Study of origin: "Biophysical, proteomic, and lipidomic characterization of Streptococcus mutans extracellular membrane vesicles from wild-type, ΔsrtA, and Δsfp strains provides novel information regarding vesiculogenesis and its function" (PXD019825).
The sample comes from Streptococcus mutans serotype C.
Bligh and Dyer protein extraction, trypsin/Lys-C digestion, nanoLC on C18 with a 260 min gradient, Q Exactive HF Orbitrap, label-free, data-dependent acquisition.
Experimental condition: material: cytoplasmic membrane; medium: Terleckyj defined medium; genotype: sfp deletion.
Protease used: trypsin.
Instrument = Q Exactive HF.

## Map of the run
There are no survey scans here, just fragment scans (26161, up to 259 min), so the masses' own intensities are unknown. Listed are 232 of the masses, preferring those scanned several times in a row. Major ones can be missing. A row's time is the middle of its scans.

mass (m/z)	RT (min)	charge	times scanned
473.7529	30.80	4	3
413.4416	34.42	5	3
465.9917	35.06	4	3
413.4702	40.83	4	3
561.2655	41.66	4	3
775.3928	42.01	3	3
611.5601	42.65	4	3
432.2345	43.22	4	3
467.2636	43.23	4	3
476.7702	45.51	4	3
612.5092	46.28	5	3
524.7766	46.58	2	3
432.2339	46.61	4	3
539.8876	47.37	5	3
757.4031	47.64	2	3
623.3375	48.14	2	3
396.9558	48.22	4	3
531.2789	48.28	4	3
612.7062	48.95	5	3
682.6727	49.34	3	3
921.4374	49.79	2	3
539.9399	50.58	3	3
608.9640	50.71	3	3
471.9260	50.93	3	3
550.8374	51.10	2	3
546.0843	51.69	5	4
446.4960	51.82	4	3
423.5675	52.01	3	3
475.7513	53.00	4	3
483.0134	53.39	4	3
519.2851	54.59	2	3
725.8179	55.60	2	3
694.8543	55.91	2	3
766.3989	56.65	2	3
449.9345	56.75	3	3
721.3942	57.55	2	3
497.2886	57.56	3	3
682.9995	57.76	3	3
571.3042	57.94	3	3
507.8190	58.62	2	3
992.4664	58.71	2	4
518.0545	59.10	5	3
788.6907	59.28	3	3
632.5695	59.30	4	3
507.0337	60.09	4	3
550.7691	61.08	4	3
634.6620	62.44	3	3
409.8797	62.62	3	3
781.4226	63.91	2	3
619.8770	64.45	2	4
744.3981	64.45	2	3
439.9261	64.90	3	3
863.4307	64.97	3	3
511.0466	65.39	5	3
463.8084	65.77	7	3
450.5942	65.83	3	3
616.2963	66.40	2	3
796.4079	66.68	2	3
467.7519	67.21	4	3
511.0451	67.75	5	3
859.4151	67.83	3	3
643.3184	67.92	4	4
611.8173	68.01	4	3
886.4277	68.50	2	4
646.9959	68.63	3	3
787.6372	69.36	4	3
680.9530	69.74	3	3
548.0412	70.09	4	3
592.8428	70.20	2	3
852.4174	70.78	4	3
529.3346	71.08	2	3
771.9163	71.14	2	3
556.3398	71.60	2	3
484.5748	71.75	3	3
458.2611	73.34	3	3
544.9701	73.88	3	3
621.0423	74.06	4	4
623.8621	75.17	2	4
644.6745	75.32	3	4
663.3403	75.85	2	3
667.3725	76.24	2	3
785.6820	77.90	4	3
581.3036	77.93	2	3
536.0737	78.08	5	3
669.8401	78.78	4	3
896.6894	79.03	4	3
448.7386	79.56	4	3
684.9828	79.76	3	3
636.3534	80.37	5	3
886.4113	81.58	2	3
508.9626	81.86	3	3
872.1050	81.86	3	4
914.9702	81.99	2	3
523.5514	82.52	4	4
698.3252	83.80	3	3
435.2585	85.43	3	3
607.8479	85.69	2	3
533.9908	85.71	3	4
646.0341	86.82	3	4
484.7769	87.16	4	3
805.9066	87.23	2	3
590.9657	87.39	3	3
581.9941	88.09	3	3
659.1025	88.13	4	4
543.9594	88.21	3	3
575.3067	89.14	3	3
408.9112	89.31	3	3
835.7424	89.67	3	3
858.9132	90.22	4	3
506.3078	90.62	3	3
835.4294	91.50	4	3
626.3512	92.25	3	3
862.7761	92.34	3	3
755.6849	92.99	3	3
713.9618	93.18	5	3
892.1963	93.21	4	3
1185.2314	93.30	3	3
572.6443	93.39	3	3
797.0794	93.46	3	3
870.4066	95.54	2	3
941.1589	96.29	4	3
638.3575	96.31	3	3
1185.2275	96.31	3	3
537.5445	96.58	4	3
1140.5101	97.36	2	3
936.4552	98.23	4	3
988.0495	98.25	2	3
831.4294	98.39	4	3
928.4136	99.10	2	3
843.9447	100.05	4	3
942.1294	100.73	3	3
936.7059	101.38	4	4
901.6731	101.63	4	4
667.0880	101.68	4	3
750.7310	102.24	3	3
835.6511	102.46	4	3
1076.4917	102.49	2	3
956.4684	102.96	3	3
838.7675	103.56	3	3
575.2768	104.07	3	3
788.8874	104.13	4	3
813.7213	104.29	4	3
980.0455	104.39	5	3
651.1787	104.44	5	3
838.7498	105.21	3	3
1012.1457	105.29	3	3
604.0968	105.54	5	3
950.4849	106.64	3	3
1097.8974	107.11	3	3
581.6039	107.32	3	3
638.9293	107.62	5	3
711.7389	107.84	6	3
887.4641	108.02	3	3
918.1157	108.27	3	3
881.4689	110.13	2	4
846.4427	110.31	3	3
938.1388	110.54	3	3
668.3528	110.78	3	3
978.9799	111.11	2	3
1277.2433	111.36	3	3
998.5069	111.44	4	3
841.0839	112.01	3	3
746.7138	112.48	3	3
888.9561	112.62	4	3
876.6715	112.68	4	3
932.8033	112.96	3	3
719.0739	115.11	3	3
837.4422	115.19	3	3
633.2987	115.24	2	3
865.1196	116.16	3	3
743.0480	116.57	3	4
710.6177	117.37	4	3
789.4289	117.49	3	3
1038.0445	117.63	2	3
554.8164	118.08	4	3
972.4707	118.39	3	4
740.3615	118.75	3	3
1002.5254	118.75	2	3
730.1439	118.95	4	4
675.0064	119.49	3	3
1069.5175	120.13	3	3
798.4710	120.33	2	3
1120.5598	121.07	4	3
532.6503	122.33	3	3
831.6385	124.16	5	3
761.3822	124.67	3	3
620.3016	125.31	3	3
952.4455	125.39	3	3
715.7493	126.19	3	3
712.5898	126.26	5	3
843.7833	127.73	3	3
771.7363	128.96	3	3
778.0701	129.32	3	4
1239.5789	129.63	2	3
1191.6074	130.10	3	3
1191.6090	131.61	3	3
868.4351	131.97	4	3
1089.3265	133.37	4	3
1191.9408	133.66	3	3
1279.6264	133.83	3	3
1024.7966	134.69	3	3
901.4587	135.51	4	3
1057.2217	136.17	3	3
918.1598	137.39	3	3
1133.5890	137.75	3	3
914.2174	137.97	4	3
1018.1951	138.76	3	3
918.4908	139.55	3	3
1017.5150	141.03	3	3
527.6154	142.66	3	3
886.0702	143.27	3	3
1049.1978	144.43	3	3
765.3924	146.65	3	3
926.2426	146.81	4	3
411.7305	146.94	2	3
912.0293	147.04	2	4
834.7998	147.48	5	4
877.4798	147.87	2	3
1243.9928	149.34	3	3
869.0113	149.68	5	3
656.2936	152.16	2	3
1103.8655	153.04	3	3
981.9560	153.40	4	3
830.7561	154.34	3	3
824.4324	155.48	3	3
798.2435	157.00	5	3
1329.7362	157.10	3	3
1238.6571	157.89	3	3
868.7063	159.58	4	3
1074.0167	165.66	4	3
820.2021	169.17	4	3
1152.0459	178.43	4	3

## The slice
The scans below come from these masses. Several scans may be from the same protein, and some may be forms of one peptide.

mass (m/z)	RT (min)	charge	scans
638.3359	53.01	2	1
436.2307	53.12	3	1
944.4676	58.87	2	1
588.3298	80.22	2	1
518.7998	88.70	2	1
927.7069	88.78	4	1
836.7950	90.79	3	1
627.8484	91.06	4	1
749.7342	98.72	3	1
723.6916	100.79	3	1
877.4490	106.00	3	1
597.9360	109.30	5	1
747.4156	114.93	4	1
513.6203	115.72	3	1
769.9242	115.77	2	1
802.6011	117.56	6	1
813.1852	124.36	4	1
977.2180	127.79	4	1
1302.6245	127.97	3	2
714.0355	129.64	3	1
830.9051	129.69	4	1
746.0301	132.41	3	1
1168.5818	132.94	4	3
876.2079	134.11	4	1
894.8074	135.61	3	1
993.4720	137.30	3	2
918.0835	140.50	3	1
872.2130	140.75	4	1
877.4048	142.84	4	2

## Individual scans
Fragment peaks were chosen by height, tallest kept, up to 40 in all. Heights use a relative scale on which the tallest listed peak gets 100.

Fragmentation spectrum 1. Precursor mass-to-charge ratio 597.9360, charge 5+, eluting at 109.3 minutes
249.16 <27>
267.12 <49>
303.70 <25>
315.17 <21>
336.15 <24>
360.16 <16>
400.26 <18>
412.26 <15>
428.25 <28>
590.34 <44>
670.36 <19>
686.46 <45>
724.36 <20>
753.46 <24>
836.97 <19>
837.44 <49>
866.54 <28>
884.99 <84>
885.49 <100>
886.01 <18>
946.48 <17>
Peak annotations:
- 686.46: y6
- 412.26: y7++
- 884.99: y16++
- 590.34: y16+++
- 315.17: b3
- 428.25: b4
- 400.26: a4
- 336.15: int. TAY
- 885.49: y16++ isotope
Assignment: LSNLIEVTAYIPGIGHNLQEHSVVLIR - weak, 60%
Source protein: Small ribosomal subunit protein uS12 (rpsL, P59167), if the peptide is right

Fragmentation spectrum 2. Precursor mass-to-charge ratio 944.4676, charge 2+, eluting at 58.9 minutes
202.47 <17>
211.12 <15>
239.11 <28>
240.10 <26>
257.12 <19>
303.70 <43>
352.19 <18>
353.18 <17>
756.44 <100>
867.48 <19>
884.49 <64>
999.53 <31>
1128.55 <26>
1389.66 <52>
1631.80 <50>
Peak annotations:
- 756.44: y7
- 884.49: y8
- 1128.55: y10
- 1389.66: y13
- 1631.80: y15
- 257.12: b2
- 239.11: b2-H2O
- 240.10: b2-NH3
- 352.19: b3-H2O
- 353.18: b3-NH3
Assignment: QQLEGGFEDQPSQGVLR - strong, 90%
Source protein: a variant or close relative of Histidinol dehydrogenase (hisD, Q8DTQ7)

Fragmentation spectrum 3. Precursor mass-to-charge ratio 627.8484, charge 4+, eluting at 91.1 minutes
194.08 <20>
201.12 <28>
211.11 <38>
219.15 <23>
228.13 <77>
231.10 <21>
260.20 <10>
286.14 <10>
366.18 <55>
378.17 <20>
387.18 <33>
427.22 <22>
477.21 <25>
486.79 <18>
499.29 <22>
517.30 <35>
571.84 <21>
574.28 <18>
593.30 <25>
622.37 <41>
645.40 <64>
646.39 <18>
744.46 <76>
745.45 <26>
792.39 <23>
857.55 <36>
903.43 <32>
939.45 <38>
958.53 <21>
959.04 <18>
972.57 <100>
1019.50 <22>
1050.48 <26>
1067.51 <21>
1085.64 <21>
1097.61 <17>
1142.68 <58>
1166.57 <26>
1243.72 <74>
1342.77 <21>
Peak annotations:
- 260.20: y2
- 517.30: y4
- 645.40: y5
- 744.46: y6
- 857.55: y7
- 972.57: y8
- 486.79: y8++
- 1085.64: y9
- 1142.68: y10
- 571.84: y10++
- 1243.72: y11
- 622.37: y11++
- 1342.77: y12
- 958.53: y17++
- 228.13: b2
- 593.30: b5
- 1019.50: b9
- 1166.57: b10
- 499.29: y4-H2O
- 211.11: b2-NH3
- 201.12: int. VT
- 231.10: int. TE
- 286.14: int. GID
- 366.18: int. VEH
- 378.17: int. TEF
- 387.18: int. TGID
- 427.22: int. PVTE
- 574.28: int. PVTEF
Assignment: VQVEHPVTEFVTGIDIVKEQIK - very strong, 99%
Source protein: Biotin carboxylase (accC, Q8DSN9)

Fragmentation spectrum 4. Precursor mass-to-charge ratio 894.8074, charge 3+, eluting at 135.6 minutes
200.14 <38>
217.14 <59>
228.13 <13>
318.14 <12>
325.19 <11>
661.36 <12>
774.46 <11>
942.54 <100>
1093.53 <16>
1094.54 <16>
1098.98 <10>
Peak annotations:
- 661.36: y6
- 774.46: y7
- 942.54: y9
- 228.13: b2
- 200.14: a2
Assignment: NLWKEYENTLSFTLPALGASIWK selected as M+1 - weak, 60%
Source protein: 1,4-alpha-glucan branching enzyme GlgB (glgB, Q8DT52), if the peptide is right

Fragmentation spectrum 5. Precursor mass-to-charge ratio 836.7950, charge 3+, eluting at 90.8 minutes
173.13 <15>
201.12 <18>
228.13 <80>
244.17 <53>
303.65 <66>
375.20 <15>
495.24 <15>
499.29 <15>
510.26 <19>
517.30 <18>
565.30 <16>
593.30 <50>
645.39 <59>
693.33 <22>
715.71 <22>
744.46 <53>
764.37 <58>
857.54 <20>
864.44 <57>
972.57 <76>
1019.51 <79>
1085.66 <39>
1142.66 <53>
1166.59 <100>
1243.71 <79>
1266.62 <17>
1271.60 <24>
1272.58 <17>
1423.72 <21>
Same neutral mass as scan 3, in a different charge state and at about the same time. Recurring here: that scan's y4, y5, y6, y7, y8, y9, y10 and y11.
Peak annotations:
- 517.30: y4
- 645.39: y5
- 744.46: y6
- 857.54: y7
- 972.57: y8
- 1085.66: y9
- 1142.66: y10
- 1243.71: y11
- 228.13: b2
- 593.30: b5
- 1019.51: b9
- 510.26: b9++
- 1166.59: b10
- 1423.72: b13
- 499.29: y4-H2O
- 565.30: a5
- 173.13: int. VT-CO
- 201.12: int. VT
Assignment: VQVEHPVTEFVTGIDIVKEQIK - very strong, 99%
Source protein: Biotin carboxylase (accC, Q8DSN9)

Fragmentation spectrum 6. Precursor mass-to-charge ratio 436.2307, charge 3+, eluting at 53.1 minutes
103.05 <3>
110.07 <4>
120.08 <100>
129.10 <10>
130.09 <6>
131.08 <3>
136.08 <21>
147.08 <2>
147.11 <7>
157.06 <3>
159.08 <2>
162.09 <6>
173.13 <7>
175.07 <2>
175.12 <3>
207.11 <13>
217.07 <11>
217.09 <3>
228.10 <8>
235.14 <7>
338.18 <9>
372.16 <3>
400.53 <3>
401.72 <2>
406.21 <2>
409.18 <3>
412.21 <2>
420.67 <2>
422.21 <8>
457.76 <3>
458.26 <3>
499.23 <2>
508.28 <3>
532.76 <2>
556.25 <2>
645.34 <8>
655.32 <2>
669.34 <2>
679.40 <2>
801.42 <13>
Peak annotations:
- 147.11: y1
- 508.28: y4
- 645.34: y5
- 801.42: y7
- 457.76: y8++
- 129.10: y1-H2O
- 130.09: y1-NH3
- 207.11: a2
- 131.08: int. SA-CO
- 147.08: int. SS-CO
- 157.06: int. SS-H2O
- 159.08: int. SA
- 175.07: int. SS
- 409.18: int. GVHD
- 499.23: int. VHDF
- 110.07: H immonium
- 120.08: F immonium
- 458.26: y8++ isotope
Assignment: FSSALGVHDFVK - strong, 90%
Source protein: Histidinol dehydrogenase (hisD, Q8DTQ7)

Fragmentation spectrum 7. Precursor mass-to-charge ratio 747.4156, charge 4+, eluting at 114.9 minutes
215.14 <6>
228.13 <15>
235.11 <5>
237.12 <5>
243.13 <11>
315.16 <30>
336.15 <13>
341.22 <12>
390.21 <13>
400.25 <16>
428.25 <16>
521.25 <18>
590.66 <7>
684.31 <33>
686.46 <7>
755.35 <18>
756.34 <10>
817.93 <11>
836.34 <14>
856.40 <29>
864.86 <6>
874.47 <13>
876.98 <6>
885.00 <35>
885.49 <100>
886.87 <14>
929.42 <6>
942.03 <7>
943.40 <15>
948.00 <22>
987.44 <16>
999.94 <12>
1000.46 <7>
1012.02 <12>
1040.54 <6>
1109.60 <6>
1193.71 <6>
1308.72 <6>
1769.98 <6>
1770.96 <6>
Peak annotations:
- 686.46: y6
- 1193.71: y10
- 1308.72: y11
- 1769.98: y16
- 885.49: y16++
- 590.66: y16+++
- 942.03: y17++
- 1109.60: y20++
- 315.16: b3
- 428.25: b4
- 876.98: y16-NH3++
- 400.25: a4
- 228.13: int. GIG
- 341.22: int. NLI
Assignment: LSNLIEVTAYIPGIGHN(deam)LQEHSVVLIR - strong, 85%
Source protein: Small ribosomal subunit protein uS12 (rpsL, P59167)

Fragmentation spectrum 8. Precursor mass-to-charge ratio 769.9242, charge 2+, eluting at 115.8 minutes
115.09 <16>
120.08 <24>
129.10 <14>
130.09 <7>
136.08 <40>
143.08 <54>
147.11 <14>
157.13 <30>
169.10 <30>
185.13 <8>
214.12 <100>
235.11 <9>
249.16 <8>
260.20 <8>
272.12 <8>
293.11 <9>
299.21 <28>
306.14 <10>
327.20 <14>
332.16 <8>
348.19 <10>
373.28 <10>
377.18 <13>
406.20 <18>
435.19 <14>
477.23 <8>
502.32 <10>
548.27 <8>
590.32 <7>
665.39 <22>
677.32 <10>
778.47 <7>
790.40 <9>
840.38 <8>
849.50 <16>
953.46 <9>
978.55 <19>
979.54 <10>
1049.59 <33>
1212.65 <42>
Peak annotations:
- 147.11: y1
- 260.20: y2
- 373.28: y3
- 502.32: y4
- 665.39: y5
- 778.47: y6
- 849.50: y7
- 978.55: y8
- 1049.59: y9
- 1212.65: y10
- 143.08: b2
- 214.12: b3
- 327.20: b4
- 129.10: y1-H2O
- 130.09: y1-NH3
- 115.09: a2
- 299.21: a4
- 157.13: int. AI-CO
- 185.13: int. AI
- 235.11: int. YA
- 272.12: int. AEA
- 293.11: int. YE
- 348.19: int. AIY
- 406.20: int. IYE
- 435.19: int. YAEA
- 477.23: int. IYAE
- 136.08: Y immonium
Assignment: AAAIYAEAIYELIK - very strong, 99%
Source protein: Dipeptidase (pepV, Q8DTT4)

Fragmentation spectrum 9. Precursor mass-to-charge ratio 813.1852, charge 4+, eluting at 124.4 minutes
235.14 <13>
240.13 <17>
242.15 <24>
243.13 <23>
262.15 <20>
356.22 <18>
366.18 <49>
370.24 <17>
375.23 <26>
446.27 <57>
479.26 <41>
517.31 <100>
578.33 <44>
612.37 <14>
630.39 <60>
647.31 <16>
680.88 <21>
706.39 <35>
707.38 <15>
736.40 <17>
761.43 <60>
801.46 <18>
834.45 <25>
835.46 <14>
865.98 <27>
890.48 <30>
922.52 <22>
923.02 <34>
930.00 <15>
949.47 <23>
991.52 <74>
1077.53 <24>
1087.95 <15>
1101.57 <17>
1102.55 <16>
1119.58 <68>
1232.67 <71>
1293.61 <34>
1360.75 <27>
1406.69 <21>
Peak annotations:
- 262.15: y2
- 375.23: y3
- 446.27: y4
- 517.31: y5
- 630.39: y6
- 761.43: y7
- 890.48: y8
- 991.52: y9
- 1119.58: y10
- 1232.67: y11
- 1360.75: y12
- 680.88: y12++
- 801.46: y14++
- 865.98: y15++
- 922.52: y16++
- 366.18: b3
- 479.26: b4
- 240.13: b4++
- 578.33: b5
- 706.39: b6
- 834.45: b7
- 949.47: b8
- 1077.53: b9
- 1293.61: b11
- 647.31: b11++
- 1406.69: b12
- 1101.57: y10-H2O
- 1102.55: y10-NH3
- 736.40: y13-NH3++
- 242.15: int. IQ
- 243.13: int. EL
- 356.22: int. ELL
- 370.24: int. IQK
- 923.02: y16++ isotope
Assignment: LDHIVQQDQSELLEIQKLQTEMLAAISR - very strong, 99%
Source protein: DUF1003 domain-containing protein (IGS65_001795, A0AAX1K3G9)

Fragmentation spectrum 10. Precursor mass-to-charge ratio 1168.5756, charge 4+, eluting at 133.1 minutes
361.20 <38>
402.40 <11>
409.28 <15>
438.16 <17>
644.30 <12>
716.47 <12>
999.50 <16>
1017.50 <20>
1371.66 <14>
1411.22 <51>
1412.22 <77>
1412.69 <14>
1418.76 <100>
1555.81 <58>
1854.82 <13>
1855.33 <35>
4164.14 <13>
Peak annotations: nothing assigned
Assignment: unidentified

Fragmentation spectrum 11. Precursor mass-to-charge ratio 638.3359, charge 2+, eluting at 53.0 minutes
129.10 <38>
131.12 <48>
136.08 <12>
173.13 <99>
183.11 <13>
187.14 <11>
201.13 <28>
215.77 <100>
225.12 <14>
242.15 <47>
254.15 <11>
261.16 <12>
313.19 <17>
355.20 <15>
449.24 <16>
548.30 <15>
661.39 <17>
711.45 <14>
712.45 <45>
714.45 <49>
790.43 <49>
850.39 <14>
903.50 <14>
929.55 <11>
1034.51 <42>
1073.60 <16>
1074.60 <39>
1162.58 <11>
Peak annotations:
- 261.16: y2
- 850.39: y7
- 1034.51: y9
- 1162.58: y10
- 242.15: b2
- 313.19: b3
- 129.10: y1-H2O
- 225.12: b2-NH3
Assignment: LQALNDFNVNK - very strong, 99%
Source protein: DUF1003 domain-containing protein (IGS65_001795, A0AAX1K3G9)

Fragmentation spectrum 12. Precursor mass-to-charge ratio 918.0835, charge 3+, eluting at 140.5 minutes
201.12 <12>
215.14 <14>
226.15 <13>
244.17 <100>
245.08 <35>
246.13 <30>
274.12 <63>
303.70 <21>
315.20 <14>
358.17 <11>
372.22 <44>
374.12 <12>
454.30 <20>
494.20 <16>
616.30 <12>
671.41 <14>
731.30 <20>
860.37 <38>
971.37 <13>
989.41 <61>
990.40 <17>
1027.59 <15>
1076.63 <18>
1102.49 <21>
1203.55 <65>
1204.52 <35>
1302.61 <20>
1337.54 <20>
Peak annotations:
- 244.17: y2
- 315.20: y3
- 372.22: y4
- 616.30: y6
- 860.37: y8
- 989.41: y9
- 1102.49: y10
- 1203.55: y11
- 1302.61: y12
- 274.12: b2
- 494.20: b4
- 1337.54: b11
- 226.15: y2-H2O
- 246.13: a2
- 201.12: int. VT
- 215.14: int. TL
- 245.08: int. DE
- 374.12: int. DEE
Assignment: SWYGIDEIDEEIVTLEEDEDGAPK - very strong, 99%
Source protein: Probable DNA-directed RNA polymerase subunit delta (rpoE, Q8DWG2)

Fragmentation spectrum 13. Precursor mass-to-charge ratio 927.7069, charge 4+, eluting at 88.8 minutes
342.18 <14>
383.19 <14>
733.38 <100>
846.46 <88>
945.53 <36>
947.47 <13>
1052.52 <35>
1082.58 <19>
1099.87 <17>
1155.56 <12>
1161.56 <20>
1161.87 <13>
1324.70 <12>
Peak annotations:
- 733.38: y7
- 846.46: y8
- 945.53: y9
- 1082.58: y10
- 1324.70: y13
- 947.47: y18++
- 1052.52: y20++
- 342.18: b3
- 383.19: int. PIGD
Assignment: VQNAGSIFLGHYTSEPIGDYYAGANHVLPTTATSR - weak, 60%
Source protein: Histidinol dehydrogenase (hisD, Q8DTQ7), if the peptide is right

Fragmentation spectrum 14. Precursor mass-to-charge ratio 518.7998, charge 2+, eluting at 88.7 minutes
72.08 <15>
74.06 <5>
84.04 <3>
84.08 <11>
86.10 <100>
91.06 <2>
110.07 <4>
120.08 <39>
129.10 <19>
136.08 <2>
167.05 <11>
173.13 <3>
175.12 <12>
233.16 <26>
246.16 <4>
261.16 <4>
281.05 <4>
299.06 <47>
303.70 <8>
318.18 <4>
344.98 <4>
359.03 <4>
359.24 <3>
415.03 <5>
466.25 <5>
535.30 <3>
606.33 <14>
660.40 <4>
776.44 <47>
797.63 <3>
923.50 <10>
Peak annotations:
- 175.12: y1
- 535.30: y4
- 606.33: y5
- 776.44: y7
- 923.50: y8
- 261.16: b2
- 318.18: b3
- 233.16: a2
- 72.08: V immonium
- 86.10: L/I immonium
- 120.08: F immonium
Assignment: IFGLANFVR - very strong, 99%
Source protein: Cell division protein FtsX (ftsX, Q8DTL1)

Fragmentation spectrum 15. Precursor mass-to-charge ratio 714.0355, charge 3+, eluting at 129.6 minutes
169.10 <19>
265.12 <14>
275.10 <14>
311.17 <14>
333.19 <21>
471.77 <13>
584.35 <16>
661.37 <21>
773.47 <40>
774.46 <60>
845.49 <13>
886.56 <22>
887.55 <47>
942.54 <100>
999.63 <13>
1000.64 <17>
Peak annotations:
- 333.19: y2
- 661.37: y6
- 774.46: y7
- 845.49: y8
- 942.54: y9
- 471.77: y9++
- 275.10: b2-H2O
- 265.12: a2
- 169.10: int. PA
Assignment: EYENTLSFTLPALGASIWK - strong, 90%
Source protein: 1,4-alpha-glucan branching enzyme GlgB (glgB, Q8DT52)

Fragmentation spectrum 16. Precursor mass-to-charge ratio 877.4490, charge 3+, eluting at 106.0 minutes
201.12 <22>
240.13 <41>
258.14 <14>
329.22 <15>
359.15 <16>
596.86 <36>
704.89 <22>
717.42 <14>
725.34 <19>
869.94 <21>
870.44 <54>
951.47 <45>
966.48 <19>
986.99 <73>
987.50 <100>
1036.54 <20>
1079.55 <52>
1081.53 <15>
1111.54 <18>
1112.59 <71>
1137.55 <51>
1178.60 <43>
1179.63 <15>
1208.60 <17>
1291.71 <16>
Peak annotations:
- 596.86: y10++
- 704.89: y12++
- 869.94: y16++
- 951.47: y17++
- 986.99: y18++
- 1036.54: y19++
- 1137.55: y21++
- 201.12: b2
- 258.14: b3
- 240.13: b3-H2O
- 359.15: int. SGVD
- 987.50: y18++ isotope
Assignment: ISGVDSVAYGGTDTDRIFGLANFVR - strong, 90%
Source protein: Cell division protein FtsX (ftsX, Q8DTL1)

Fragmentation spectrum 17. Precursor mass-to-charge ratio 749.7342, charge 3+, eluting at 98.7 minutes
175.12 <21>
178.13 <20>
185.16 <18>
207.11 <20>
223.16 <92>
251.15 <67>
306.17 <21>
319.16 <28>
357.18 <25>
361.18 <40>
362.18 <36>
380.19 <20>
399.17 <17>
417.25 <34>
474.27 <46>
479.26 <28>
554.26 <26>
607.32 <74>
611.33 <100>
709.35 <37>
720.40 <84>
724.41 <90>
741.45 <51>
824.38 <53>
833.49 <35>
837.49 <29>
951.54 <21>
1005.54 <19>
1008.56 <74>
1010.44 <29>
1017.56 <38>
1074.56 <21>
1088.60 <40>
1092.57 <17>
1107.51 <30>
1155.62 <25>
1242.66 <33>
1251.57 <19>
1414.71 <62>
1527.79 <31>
Peak annotations:
- 175.12: y1
- 361.18: y3
- 474.27: y4
- 611.33: y5
- 306.17: y5++
- 724.41: y6
- 837.49: y7
- 951.54: y8
- 1008.56: y9
- 1155.62: y10
- 1242.66: y11
- 1414.71: y13
- 1527.79: y14
- 251.15: b2
- 380.19: b3
- 479.26: b4
- 607.32: b5
- 720.40: b6
- 833.49: b7
- 417.25: b7++
- 1005.54: b9
- 1092.57: b10
- 362.18: b3-H2O
- 1074.56: b10-H2O
- 223.16: a2
- 357.18: int. EVQ
Assignment: HIEVQILGDSFGNIIHLGER - very strong, 99%
Source protein: Biotin carboxylase (accC, Q8DSN9)

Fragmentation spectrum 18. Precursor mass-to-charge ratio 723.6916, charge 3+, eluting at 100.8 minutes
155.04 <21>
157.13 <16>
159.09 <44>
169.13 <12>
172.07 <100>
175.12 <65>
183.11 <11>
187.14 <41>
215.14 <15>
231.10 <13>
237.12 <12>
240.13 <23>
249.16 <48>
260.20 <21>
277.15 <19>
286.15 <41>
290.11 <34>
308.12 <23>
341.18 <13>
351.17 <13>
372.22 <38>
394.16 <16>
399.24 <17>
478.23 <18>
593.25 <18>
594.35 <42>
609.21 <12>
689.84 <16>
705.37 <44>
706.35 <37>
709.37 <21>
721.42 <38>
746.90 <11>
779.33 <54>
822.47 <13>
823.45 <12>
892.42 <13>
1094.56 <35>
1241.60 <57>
Peak annotations:
- 260.20: y2
- 187.14: y3++
- 721.42: y7
- 1094.56: y11
- 1241.60: y12
- 689.84: y13++
- 172.07: b2
- 155.04: b2-NH3
- 394.16: int. TEY
Assignment: GNITEYLHFGNSN(deam)GGSFILK - moderate, 75%; else GNITEYLHFGN(deam)SNGGSFILK - very weak, 15%
The fragments leave the site open.
Source protein: Dipeptidase (pepV, Q8DTT4)

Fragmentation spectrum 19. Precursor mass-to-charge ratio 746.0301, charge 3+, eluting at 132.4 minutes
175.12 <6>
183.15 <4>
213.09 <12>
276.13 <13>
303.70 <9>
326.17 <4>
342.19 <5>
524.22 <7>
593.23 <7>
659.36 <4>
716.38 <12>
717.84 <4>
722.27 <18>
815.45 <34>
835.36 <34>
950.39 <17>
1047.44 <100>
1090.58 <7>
Peak annotations:
- 175.12: y1
- 593.23: y4
- 722.27: y5
- 835.36: y6
- 950.39: y7
- 1047.44: y8
- 524.22: y8++
- 342.19: b3
- 659.36: b6
- 716.38: b7
- 815.45: b8
- 1090.58: b10
- 213.09: int. PD
- 276.13: int. FQ
Assignment: MPILGFGVFQVPDLEEC(cam)ER - very strong, 99%
Source protein: Aldo/keto reductase (IGS65_004615, A0AAX1K4W7)

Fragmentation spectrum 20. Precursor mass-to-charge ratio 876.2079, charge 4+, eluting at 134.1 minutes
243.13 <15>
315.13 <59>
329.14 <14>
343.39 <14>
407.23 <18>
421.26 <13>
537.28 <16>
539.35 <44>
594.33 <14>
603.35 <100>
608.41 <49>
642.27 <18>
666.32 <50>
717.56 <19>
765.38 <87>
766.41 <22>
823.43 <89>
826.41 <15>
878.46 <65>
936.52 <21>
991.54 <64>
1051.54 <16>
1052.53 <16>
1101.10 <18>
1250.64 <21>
Peak annotations:
- 407.23: y3
- 603.35: y5
- 766.41: y6
- 823.43: y7
- 936.52: y8
- 1051.54: y9
- 1250.64: y11
- 608.41: b6
- 539.35: y5-CH4SO
- 315.13: int. AQD
- 329.14: int. AQE
Assignment: AKVPVIPGSDGEVFTAQEALEIAQDIGYPVM(ox)LK - strong, 90%
Source protein: Biotin carboxylase (accC, Q8DSN9)

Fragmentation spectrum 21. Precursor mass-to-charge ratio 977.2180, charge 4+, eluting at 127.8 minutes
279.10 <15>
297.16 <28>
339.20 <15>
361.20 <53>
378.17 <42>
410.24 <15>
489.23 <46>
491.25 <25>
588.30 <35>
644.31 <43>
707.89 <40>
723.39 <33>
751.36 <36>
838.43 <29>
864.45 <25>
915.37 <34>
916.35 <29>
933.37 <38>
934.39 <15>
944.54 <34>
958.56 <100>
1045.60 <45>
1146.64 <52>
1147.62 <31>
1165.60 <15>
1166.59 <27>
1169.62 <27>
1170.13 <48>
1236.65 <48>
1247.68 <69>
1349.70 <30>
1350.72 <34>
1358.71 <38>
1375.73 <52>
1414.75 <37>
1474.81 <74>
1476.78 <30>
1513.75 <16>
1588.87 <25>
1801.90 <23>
Peak annotations:
- 958.56: y9
- 1045.60: y10
- 1146.64: y11
- 1247.68: y12
- 1375.73: y13
- 1474.81: y14
- 1169.62: y21++
- 933.37: b8
- 1358.71: y13-NH3
- 915.37: b8-H2O
- 916.35: b8-NH3
- 378.17: int. YDV
- 489.23: int. PLYD
- 491.25: int. LYDV
- 588.30: int. PLYDV
- 751.36: int. PLYDVY
- 1170.13: y21++ isotope
Assignment: TMGDDWNLFDGDSNPLYDVYIVQTTSPSEVKTVAK - weak, 60%
Source protein: Cell division protein FtsX (ftsX, Q8DTL1), if the peptide is right

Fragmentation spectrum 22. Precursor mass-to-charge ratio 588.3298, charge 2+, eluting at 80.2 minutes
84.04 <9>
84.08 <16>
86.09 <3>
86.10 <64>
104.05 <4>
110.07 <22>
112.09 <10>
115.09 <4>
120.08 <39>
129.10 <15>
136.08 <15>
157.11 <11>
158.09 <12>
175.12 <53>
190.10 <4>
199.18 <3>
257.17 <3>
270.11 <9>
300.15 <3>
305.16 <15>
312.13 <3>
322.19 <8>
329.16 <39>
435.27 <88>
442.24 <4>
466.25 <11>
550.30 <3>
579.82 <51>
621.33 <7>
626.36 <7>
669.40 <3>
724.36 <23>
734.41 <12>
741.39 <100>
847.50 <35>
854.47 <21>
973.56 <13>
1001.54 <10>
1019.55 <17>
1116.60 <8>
Peak annotations:
- 175.12: y1
- 322.19: y2
- 435.27: y3
- 550.30: y4
- 621.33: y5
- 734.41: y6
- 847.50: y7
- 1019.55: y9
- 329.16: b3
- 442.24: b4
- 626.36: b6
- 741.39: b7
- 854.47: b8
- 1001.54: b9
- 157.11: y1-H2O
- 158.09: y1-NH3
- 305.16: y2-NH3
- 312.13: b3-NH3
- 724.36: b7-NH3
- 579.82: parent-NH3++
- 300.15: int. LAD
- 86.10: L/I immonium
- 112.09: R-NH3 immonium
- 120.08: F immonium
Assignment: RGDILADLFR - very strong, 99%
Source protein: Dipeptidase (pepV, Q8DTT4)

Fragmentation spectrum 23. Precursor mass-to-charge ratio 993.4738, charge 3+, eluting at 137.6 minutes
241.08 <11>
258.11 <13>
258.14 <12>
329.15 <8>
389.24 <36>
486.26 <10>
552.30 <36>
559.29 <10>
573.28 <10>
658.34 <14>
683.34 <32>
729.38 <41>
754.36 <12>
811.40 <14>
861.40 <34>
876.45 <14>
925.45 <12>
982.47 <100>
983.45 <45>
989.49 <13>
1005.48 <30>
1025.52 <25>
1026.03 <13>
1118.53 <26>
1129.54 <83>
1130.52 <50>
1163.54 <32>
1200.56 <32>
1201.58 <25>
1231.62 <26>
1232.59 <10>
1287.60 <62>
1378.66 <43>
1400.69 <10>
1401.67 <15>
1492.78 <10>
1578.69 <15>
Peak annotations:
- 389.24: y3
- 552.30: y4
- 683.34: y5
- 811.40: y7
- 925.45: y8
- 982.47: y9
- 1129.54: y10
- 1200.56: y11
- 1287.60: y12
- 1400.69: y13
- 258.14: b2
- 486.26: b4
- 658.34: b6
- 729.38: b7
- 876.45: b8
- 1005.48: b9
- 1163.54: b11
- 1378.66: b13
- 754.36: b14++
- 573.28: b11-H2O++
- 1232.59: b12-H2O
- 258.11: int. QE
- 329.15: int. QEA
Assignment: KEDLTAAFESASQEALSAFGNGAMYLEK - very strong, 99%
Source protein: Biotin carboxylase (accC, Q8DSN9)

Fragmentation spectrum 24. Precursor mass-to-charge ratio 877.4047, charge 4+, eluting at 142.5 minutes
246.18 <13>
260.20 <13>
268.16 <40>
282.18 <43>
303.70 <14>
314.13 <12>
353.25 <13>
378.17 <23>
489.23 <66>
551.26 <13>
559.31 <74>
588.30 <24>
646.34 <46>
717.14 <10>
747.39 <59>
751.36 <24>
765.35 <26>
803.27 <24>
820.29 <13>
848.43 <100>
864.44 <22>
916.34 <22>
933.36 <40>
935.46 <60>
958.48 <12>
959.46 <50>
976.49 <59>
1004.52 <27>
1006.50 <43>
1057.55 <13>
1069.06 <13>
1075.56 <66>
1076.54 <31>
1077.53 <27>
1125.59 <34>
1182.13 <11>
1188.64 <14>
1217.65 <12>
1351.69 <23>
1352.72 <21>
Peak annotations:
- 246.18: y2
- 559.31: y5
- 646.34: y6
- 747.39: y7
- 848.43: y8
- 976.49: y9
- 1075.56: y10
- 1188.64: y11
- 1351.69: y12
- 820.29: b7
- 933.36: b8
- 958.48: y9-H2O
- 959.46: y9-NH3
- 1057.55: y10-H2O
- 803.27: b7-NH3
- 916.34: b8-NH3
- 314.13: int. PSE
- 378.17: int. YDV
- 489.23: int. PLYD
- 588.30: int. PLYDV
- 751.36: int. PLYDVY
Assignment: TMGDDWNLFDGDSNPLYDVYIVQTTSPSEVK - strong, 90%
Source protein: Cell division protein FtsX (ftsX, Q8DTL1)

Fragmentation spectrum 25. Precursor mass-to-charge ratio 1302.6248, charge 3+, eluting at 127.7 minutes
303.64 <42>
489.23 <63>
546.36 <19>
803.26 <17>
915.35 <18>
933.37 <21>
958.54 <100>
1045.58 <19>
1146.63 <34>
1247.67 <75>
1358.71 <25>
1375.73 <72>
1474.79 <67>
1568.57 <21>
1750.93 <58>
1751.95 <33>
Against scan 24, this peptide measures about 399.26 Da heavier. Shared peaks include scan 24's b8. Shifted by that mass: that scan's y7 to 1146.63 (y11 here), y8 to 1247.67 (y12 here), y9 to 1375.73 (y13 here), y12 to 1750.93 (y16 here).
Peak annotations:
- 546.36: y5
- 958.54: y9
- 1045.58: y10
- 1146.63: y11
- 1247.67: y12
- 1375.73: y13
- 1474.79: y14
- 1750.93: y16
- 933.37: b8
- 1568.57: b14
- 1358.71: y13-NH3
- 803.26: b7-NH3
- 915.35: b8-H2O
Assignment: TMGDDWNLFDGDSNPLYDVYIVQTTSPSEVKTVAK - strong, 90%
Source protein: Cell division protein FtsX (ftsX, Q8DTL1)

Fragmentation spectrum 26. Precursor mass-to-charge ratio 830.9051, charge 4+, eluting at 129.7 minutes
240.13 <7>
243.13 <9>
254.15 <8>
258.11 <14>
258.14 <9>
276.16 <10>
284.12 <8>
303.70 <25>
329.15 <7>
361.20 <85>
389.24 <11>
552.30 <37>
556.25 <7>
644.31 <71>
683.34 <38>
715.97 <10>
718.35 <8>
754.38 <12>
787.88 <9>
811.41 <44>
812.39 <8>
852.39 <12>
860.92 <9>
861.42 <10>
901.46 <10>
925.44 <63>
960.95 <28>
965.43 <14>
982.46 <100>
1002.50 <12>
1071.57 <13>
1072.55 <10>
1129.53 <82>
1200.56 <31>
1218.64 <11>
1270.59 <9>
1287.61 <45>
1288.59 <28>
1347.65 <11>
Against scan 23, the neutral mass is about 342.19 Da heavier. Recurring here: scan 23's y4, y5, y7, y8, y9, y10, y11 and y12. Shifted by that mass: scan 23's b7 to 1071.57 (b10 here), b8 to 1218.64 (b11 here).
Peak annotations:
- 276.16: y2
- 389.24: y3
- 552.30: y4
- 683.34: y5
- 754.38: y6
- 811.41: y7
- 925.44: y8
- 982.46: y9
- 1129.53: y10
- 1200.56: y11
- 1287.61: y12
- 644.31: y12++
- 1071.57: b10
- 1218.64: b11
- 860.92: b16++
- 960.95: b18++
- 258.14: y2-H2O
- 965.43: y9-NH3
- 1270.59: y12-NH3
- 787.88: b15-H2O++
- 852.39: b16-NH3++
- 243.13: int. LE
- 258.11: int. QE
- 329.15: int. QEA
- 861.42: b16++ isotope
Assignment: VDKKEDLTAAFESASQEALSAFGNGAMYLEK - very strong, 99%
Source protein: Biotin carboxylase (accC, Q8DSN9)

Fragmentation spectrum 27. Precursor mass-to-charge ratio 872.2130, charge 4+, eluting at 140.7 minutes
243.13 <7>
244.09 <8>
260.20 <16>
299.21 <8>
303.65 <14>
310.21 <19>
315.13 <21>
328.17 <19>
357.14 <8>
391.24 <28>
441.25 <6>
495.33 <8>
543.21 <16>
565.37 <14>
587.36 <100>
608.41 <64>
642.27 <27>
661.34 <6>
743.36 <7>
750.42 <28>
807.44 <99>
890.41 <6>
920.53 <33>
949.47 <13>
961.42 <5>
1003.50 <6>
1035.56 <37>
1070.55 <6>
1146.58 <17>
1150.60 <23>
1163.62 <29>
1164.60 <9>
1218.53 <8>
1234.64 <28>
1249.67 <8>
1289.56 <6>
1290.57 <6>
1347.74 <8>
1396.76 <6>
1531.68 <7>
Relative to scan 20, the neutral mass is about 15.98 Da lighter. Shared peaks include scan 20's b6. Shifted by that mass: scan 20's y5 to 587.36, y6 to 750.42, y7 to 807.44, y8 to 920.53, y9 to 1035.56.
Peak annotations:
- 260.20: y2
- 391.24: y3
- 587.36: y5
- 750.42: y6
- 807.44: y7
- 920.53: y8
- 1035.56: y9
- 1163.62: y10
- 1234.64: y11
- 1347.74: y12
- 299.21: b3
- 495.33: b5
- 608.41: b6
- 1150.60: b12
- 1249.67: b13
- 1396.76: b14
- 1146.58: y10-NH3
- 243.13: int. LE
- 244.09: int. QD
- 310.21: int. PVI
- 315.13: int. AQD
- 328.17: int. PVM
- 357.14: int. PGSD
- 441.25: int. PVML
- 543.21: int. PGSDGE
Assignment: AKVPVIPGSDGEVFTAQEALEIAQDIGYPVMLK - very strong, 99%
Source protein: Biotin carboxylase (accC, Q8DSN9)

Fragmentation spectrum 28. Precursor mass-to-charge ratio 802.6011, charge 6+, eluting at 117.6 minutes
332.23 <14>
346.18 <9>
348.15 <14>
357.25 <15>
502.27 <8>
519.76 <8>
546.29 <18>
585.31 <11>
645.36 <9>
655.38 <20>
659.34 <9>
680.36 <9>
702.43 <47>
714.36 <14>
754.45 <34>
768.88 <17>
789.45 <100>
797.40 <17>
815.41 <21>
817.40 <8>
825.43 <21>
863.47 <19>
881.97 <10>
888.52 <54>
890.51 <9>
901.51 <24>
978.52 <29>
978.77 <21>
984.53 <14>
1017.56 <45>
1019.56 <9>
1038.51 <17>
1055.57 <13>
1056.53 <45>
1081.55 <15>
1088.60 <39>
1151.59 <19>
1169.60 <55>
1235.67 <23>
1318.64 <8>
Peak annotations: nothing assigned
Assignment: unknown
Part of the spectrum fits: LVGSVEETPSGIFAEVSPTFLPK (3+), giving y7 789.45, b8 815.41, y8 888.52, y9 1017.56, b11 1056.53, y10 1088.60, b12 1169.60, y11 1235.67

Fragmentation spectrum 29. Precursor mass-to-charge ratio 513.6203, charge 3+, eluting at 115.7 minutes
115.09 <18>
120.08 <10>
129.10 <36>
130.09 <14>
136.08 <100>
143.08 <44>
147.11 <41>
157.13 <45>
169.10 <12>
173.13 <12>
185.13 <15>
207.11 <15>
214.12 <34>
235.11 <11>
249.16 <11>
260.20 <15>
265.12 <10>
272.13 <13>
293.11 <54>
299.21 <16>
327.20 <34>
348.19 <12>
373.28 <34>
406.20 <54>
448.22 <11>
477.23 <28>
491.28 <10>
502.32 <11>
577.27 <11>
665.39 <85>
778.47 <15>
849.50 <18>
Same neutral mass as scan 8, in a different charge state and at about the same time. Shared peaks include that scan's b4, y1, y2, y3, y4, y5, y6 and y7.
Peak annotations:
- 147.11: y1
- 260.20: y2
- 373.28: y3
- 502.32: y4
- 665.39: y5
- 778.47: y6
- 849.50: y7
- 143.08: b2
- 214.12: b3
- 327.20: b4
- 129.10: y1-H2O
- 130.09: y1-NH3
- 115.09: a2
- 299.21: a4
- 157.13: int. AI-CO
- 185.13: int. AI
- 207.11: int. YA-CO
- 235.11: int. YA
- 265.12: int. YE-CO
- 272.13: int. AEA
- 293.11: int. YE
- 348.19: int. AIY
- 406.20: int. IYE
- 136.08: Y immonium
Assignment: AAAIYAEAIYELIK - very strong, 99%
Source protein: Dipeptidase (pepV, Q8DTT4)

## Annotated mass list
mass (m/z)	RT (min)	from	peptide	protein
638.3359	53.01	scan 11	LQALNDFNVNK	DUF1003 domain-containing protein (A0AAX1K3G9)
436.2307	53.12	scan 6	FSSALGVHDFVK	hisD
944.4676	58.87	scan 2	QQLEGGFEDQPSQGVLR	a variant or close relative of hisD
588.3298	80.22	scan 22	RGDILADLFR	pepV
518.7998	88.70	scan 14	IFGLANFVR	ftsX
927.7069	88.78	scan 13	VQNAGSIFLGHYTSEPIGDYYAGANHVLPTTATSR (uncertain)	hisD, if the peptide is right
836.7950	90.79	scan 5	VQVEHPVTEFVTGIDIVKEQIK	accC
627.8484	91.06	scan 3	VQVEHPVTEFVTGIDIVKEQIK	accC
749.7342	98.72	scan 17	HIEVQILGDSFGNIIHLGER	accC
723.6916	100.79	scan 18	GNITEYLHFGNSN(deam)GGSFILK (site uncertain)	pepV
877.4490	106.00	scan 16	ISGVDSVAYGGTDTDRIFGLANFVR	ftsX
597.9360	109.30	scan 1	LSNLIEVTAYIPGIGHNLQEHSVVLIR (uncertain)	rpsL, if the peptide is right
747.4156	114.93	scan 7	LSNLIEVTAYIPGIGHN(deam)LQEHSVVLIR	rpsL
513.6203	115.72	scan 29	AAAIYAEAIYELIK	pepV
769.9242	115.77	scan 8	AAAIYAEAIYELIK	pepV
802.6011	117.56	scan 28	unlabelled	-
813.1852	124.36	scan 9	LDHIVQQDQSELLEIQKLQTEMLAAISR	DUF1003 domain-containing protein (A0AAX1K3G9)
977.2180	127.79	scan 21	TMGDDWNLFDGDSNPLYDVYIVQTTSPSEVKTVAK (uncertain)	ftsX, if the peptide is right
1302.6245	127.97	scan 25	TMGDDWNLFDGDSNPLYDVYIVQTTSPSEVKTVAK	ftsX
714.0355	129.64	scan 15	EYENTLSFTLPALGASIWK	glgB
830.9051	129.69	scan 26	VDKKEDLTAAFESASQEALSAFGNGAMYLEK	accC
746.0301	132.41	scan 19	MPILGFGVFQVPDLEEC(cam)ER	Aldo/keto reductase (A0AAX1K4W7)
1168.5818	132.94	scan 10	unlabelled	-
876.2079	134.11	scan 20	AKVPVIPGSDGEVFTAQEALEIAQDIGYPVM(ox)LK	accC
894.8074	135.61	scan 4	NLWKEYENTLSFTLPALGASIWK selected as M+1 (uncertain)	glgB, if the peptide is right
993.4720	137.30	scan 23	KEDLTAAFESASQEALSAFGNGAMYLEK	accC
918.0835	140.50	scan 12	SWYGIDEIDEEIVTLEEDEDGAPK	rpoE
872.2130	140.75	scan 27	AKVPVIPGSDGEVFTAQEALEIAQDIGYPVMLK	accC
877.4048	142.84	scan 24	TMGDDWNLFDGDSNPLYDVYIVQTTSPSEVK	ftsX

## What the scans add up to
- Scans 2 and 6: 2 peptides of Histidinol dehydrogenase (hisD, Q8DTQ7) or of its close relatives. Scan 13 may belong here too.
- Scans 3, 5, 17, 20, 23, 26 and 27: 5 peptides of Biotin carboxylase (accC, Q8DSN9). These scans cover residues 126-158, 171-201, 208-227 and 294-315 of its 456 residues.
- Scans 8, 18, 22 and 29: 3 peptides of Dipeptidase (pepV, Q8DTT4). These scans cover residues 13-22, 189-208 and 457-470 of its 470 residues.
- Scans 9 and 11: 2 peptides of DUF1003 domain-containing protein (IGS65_001795, A0AAX1K3G9). These scans cover residues 182-192 and 205-232 of its 252 residues.
- Scans 14, 16, 24 and 25: 4 peptides of Cell division protein FtsX (ftsX, Q8DTL1). These scans cover residues 121-155 and 160-184 of its 311 residues. Scan 21 may belong here too.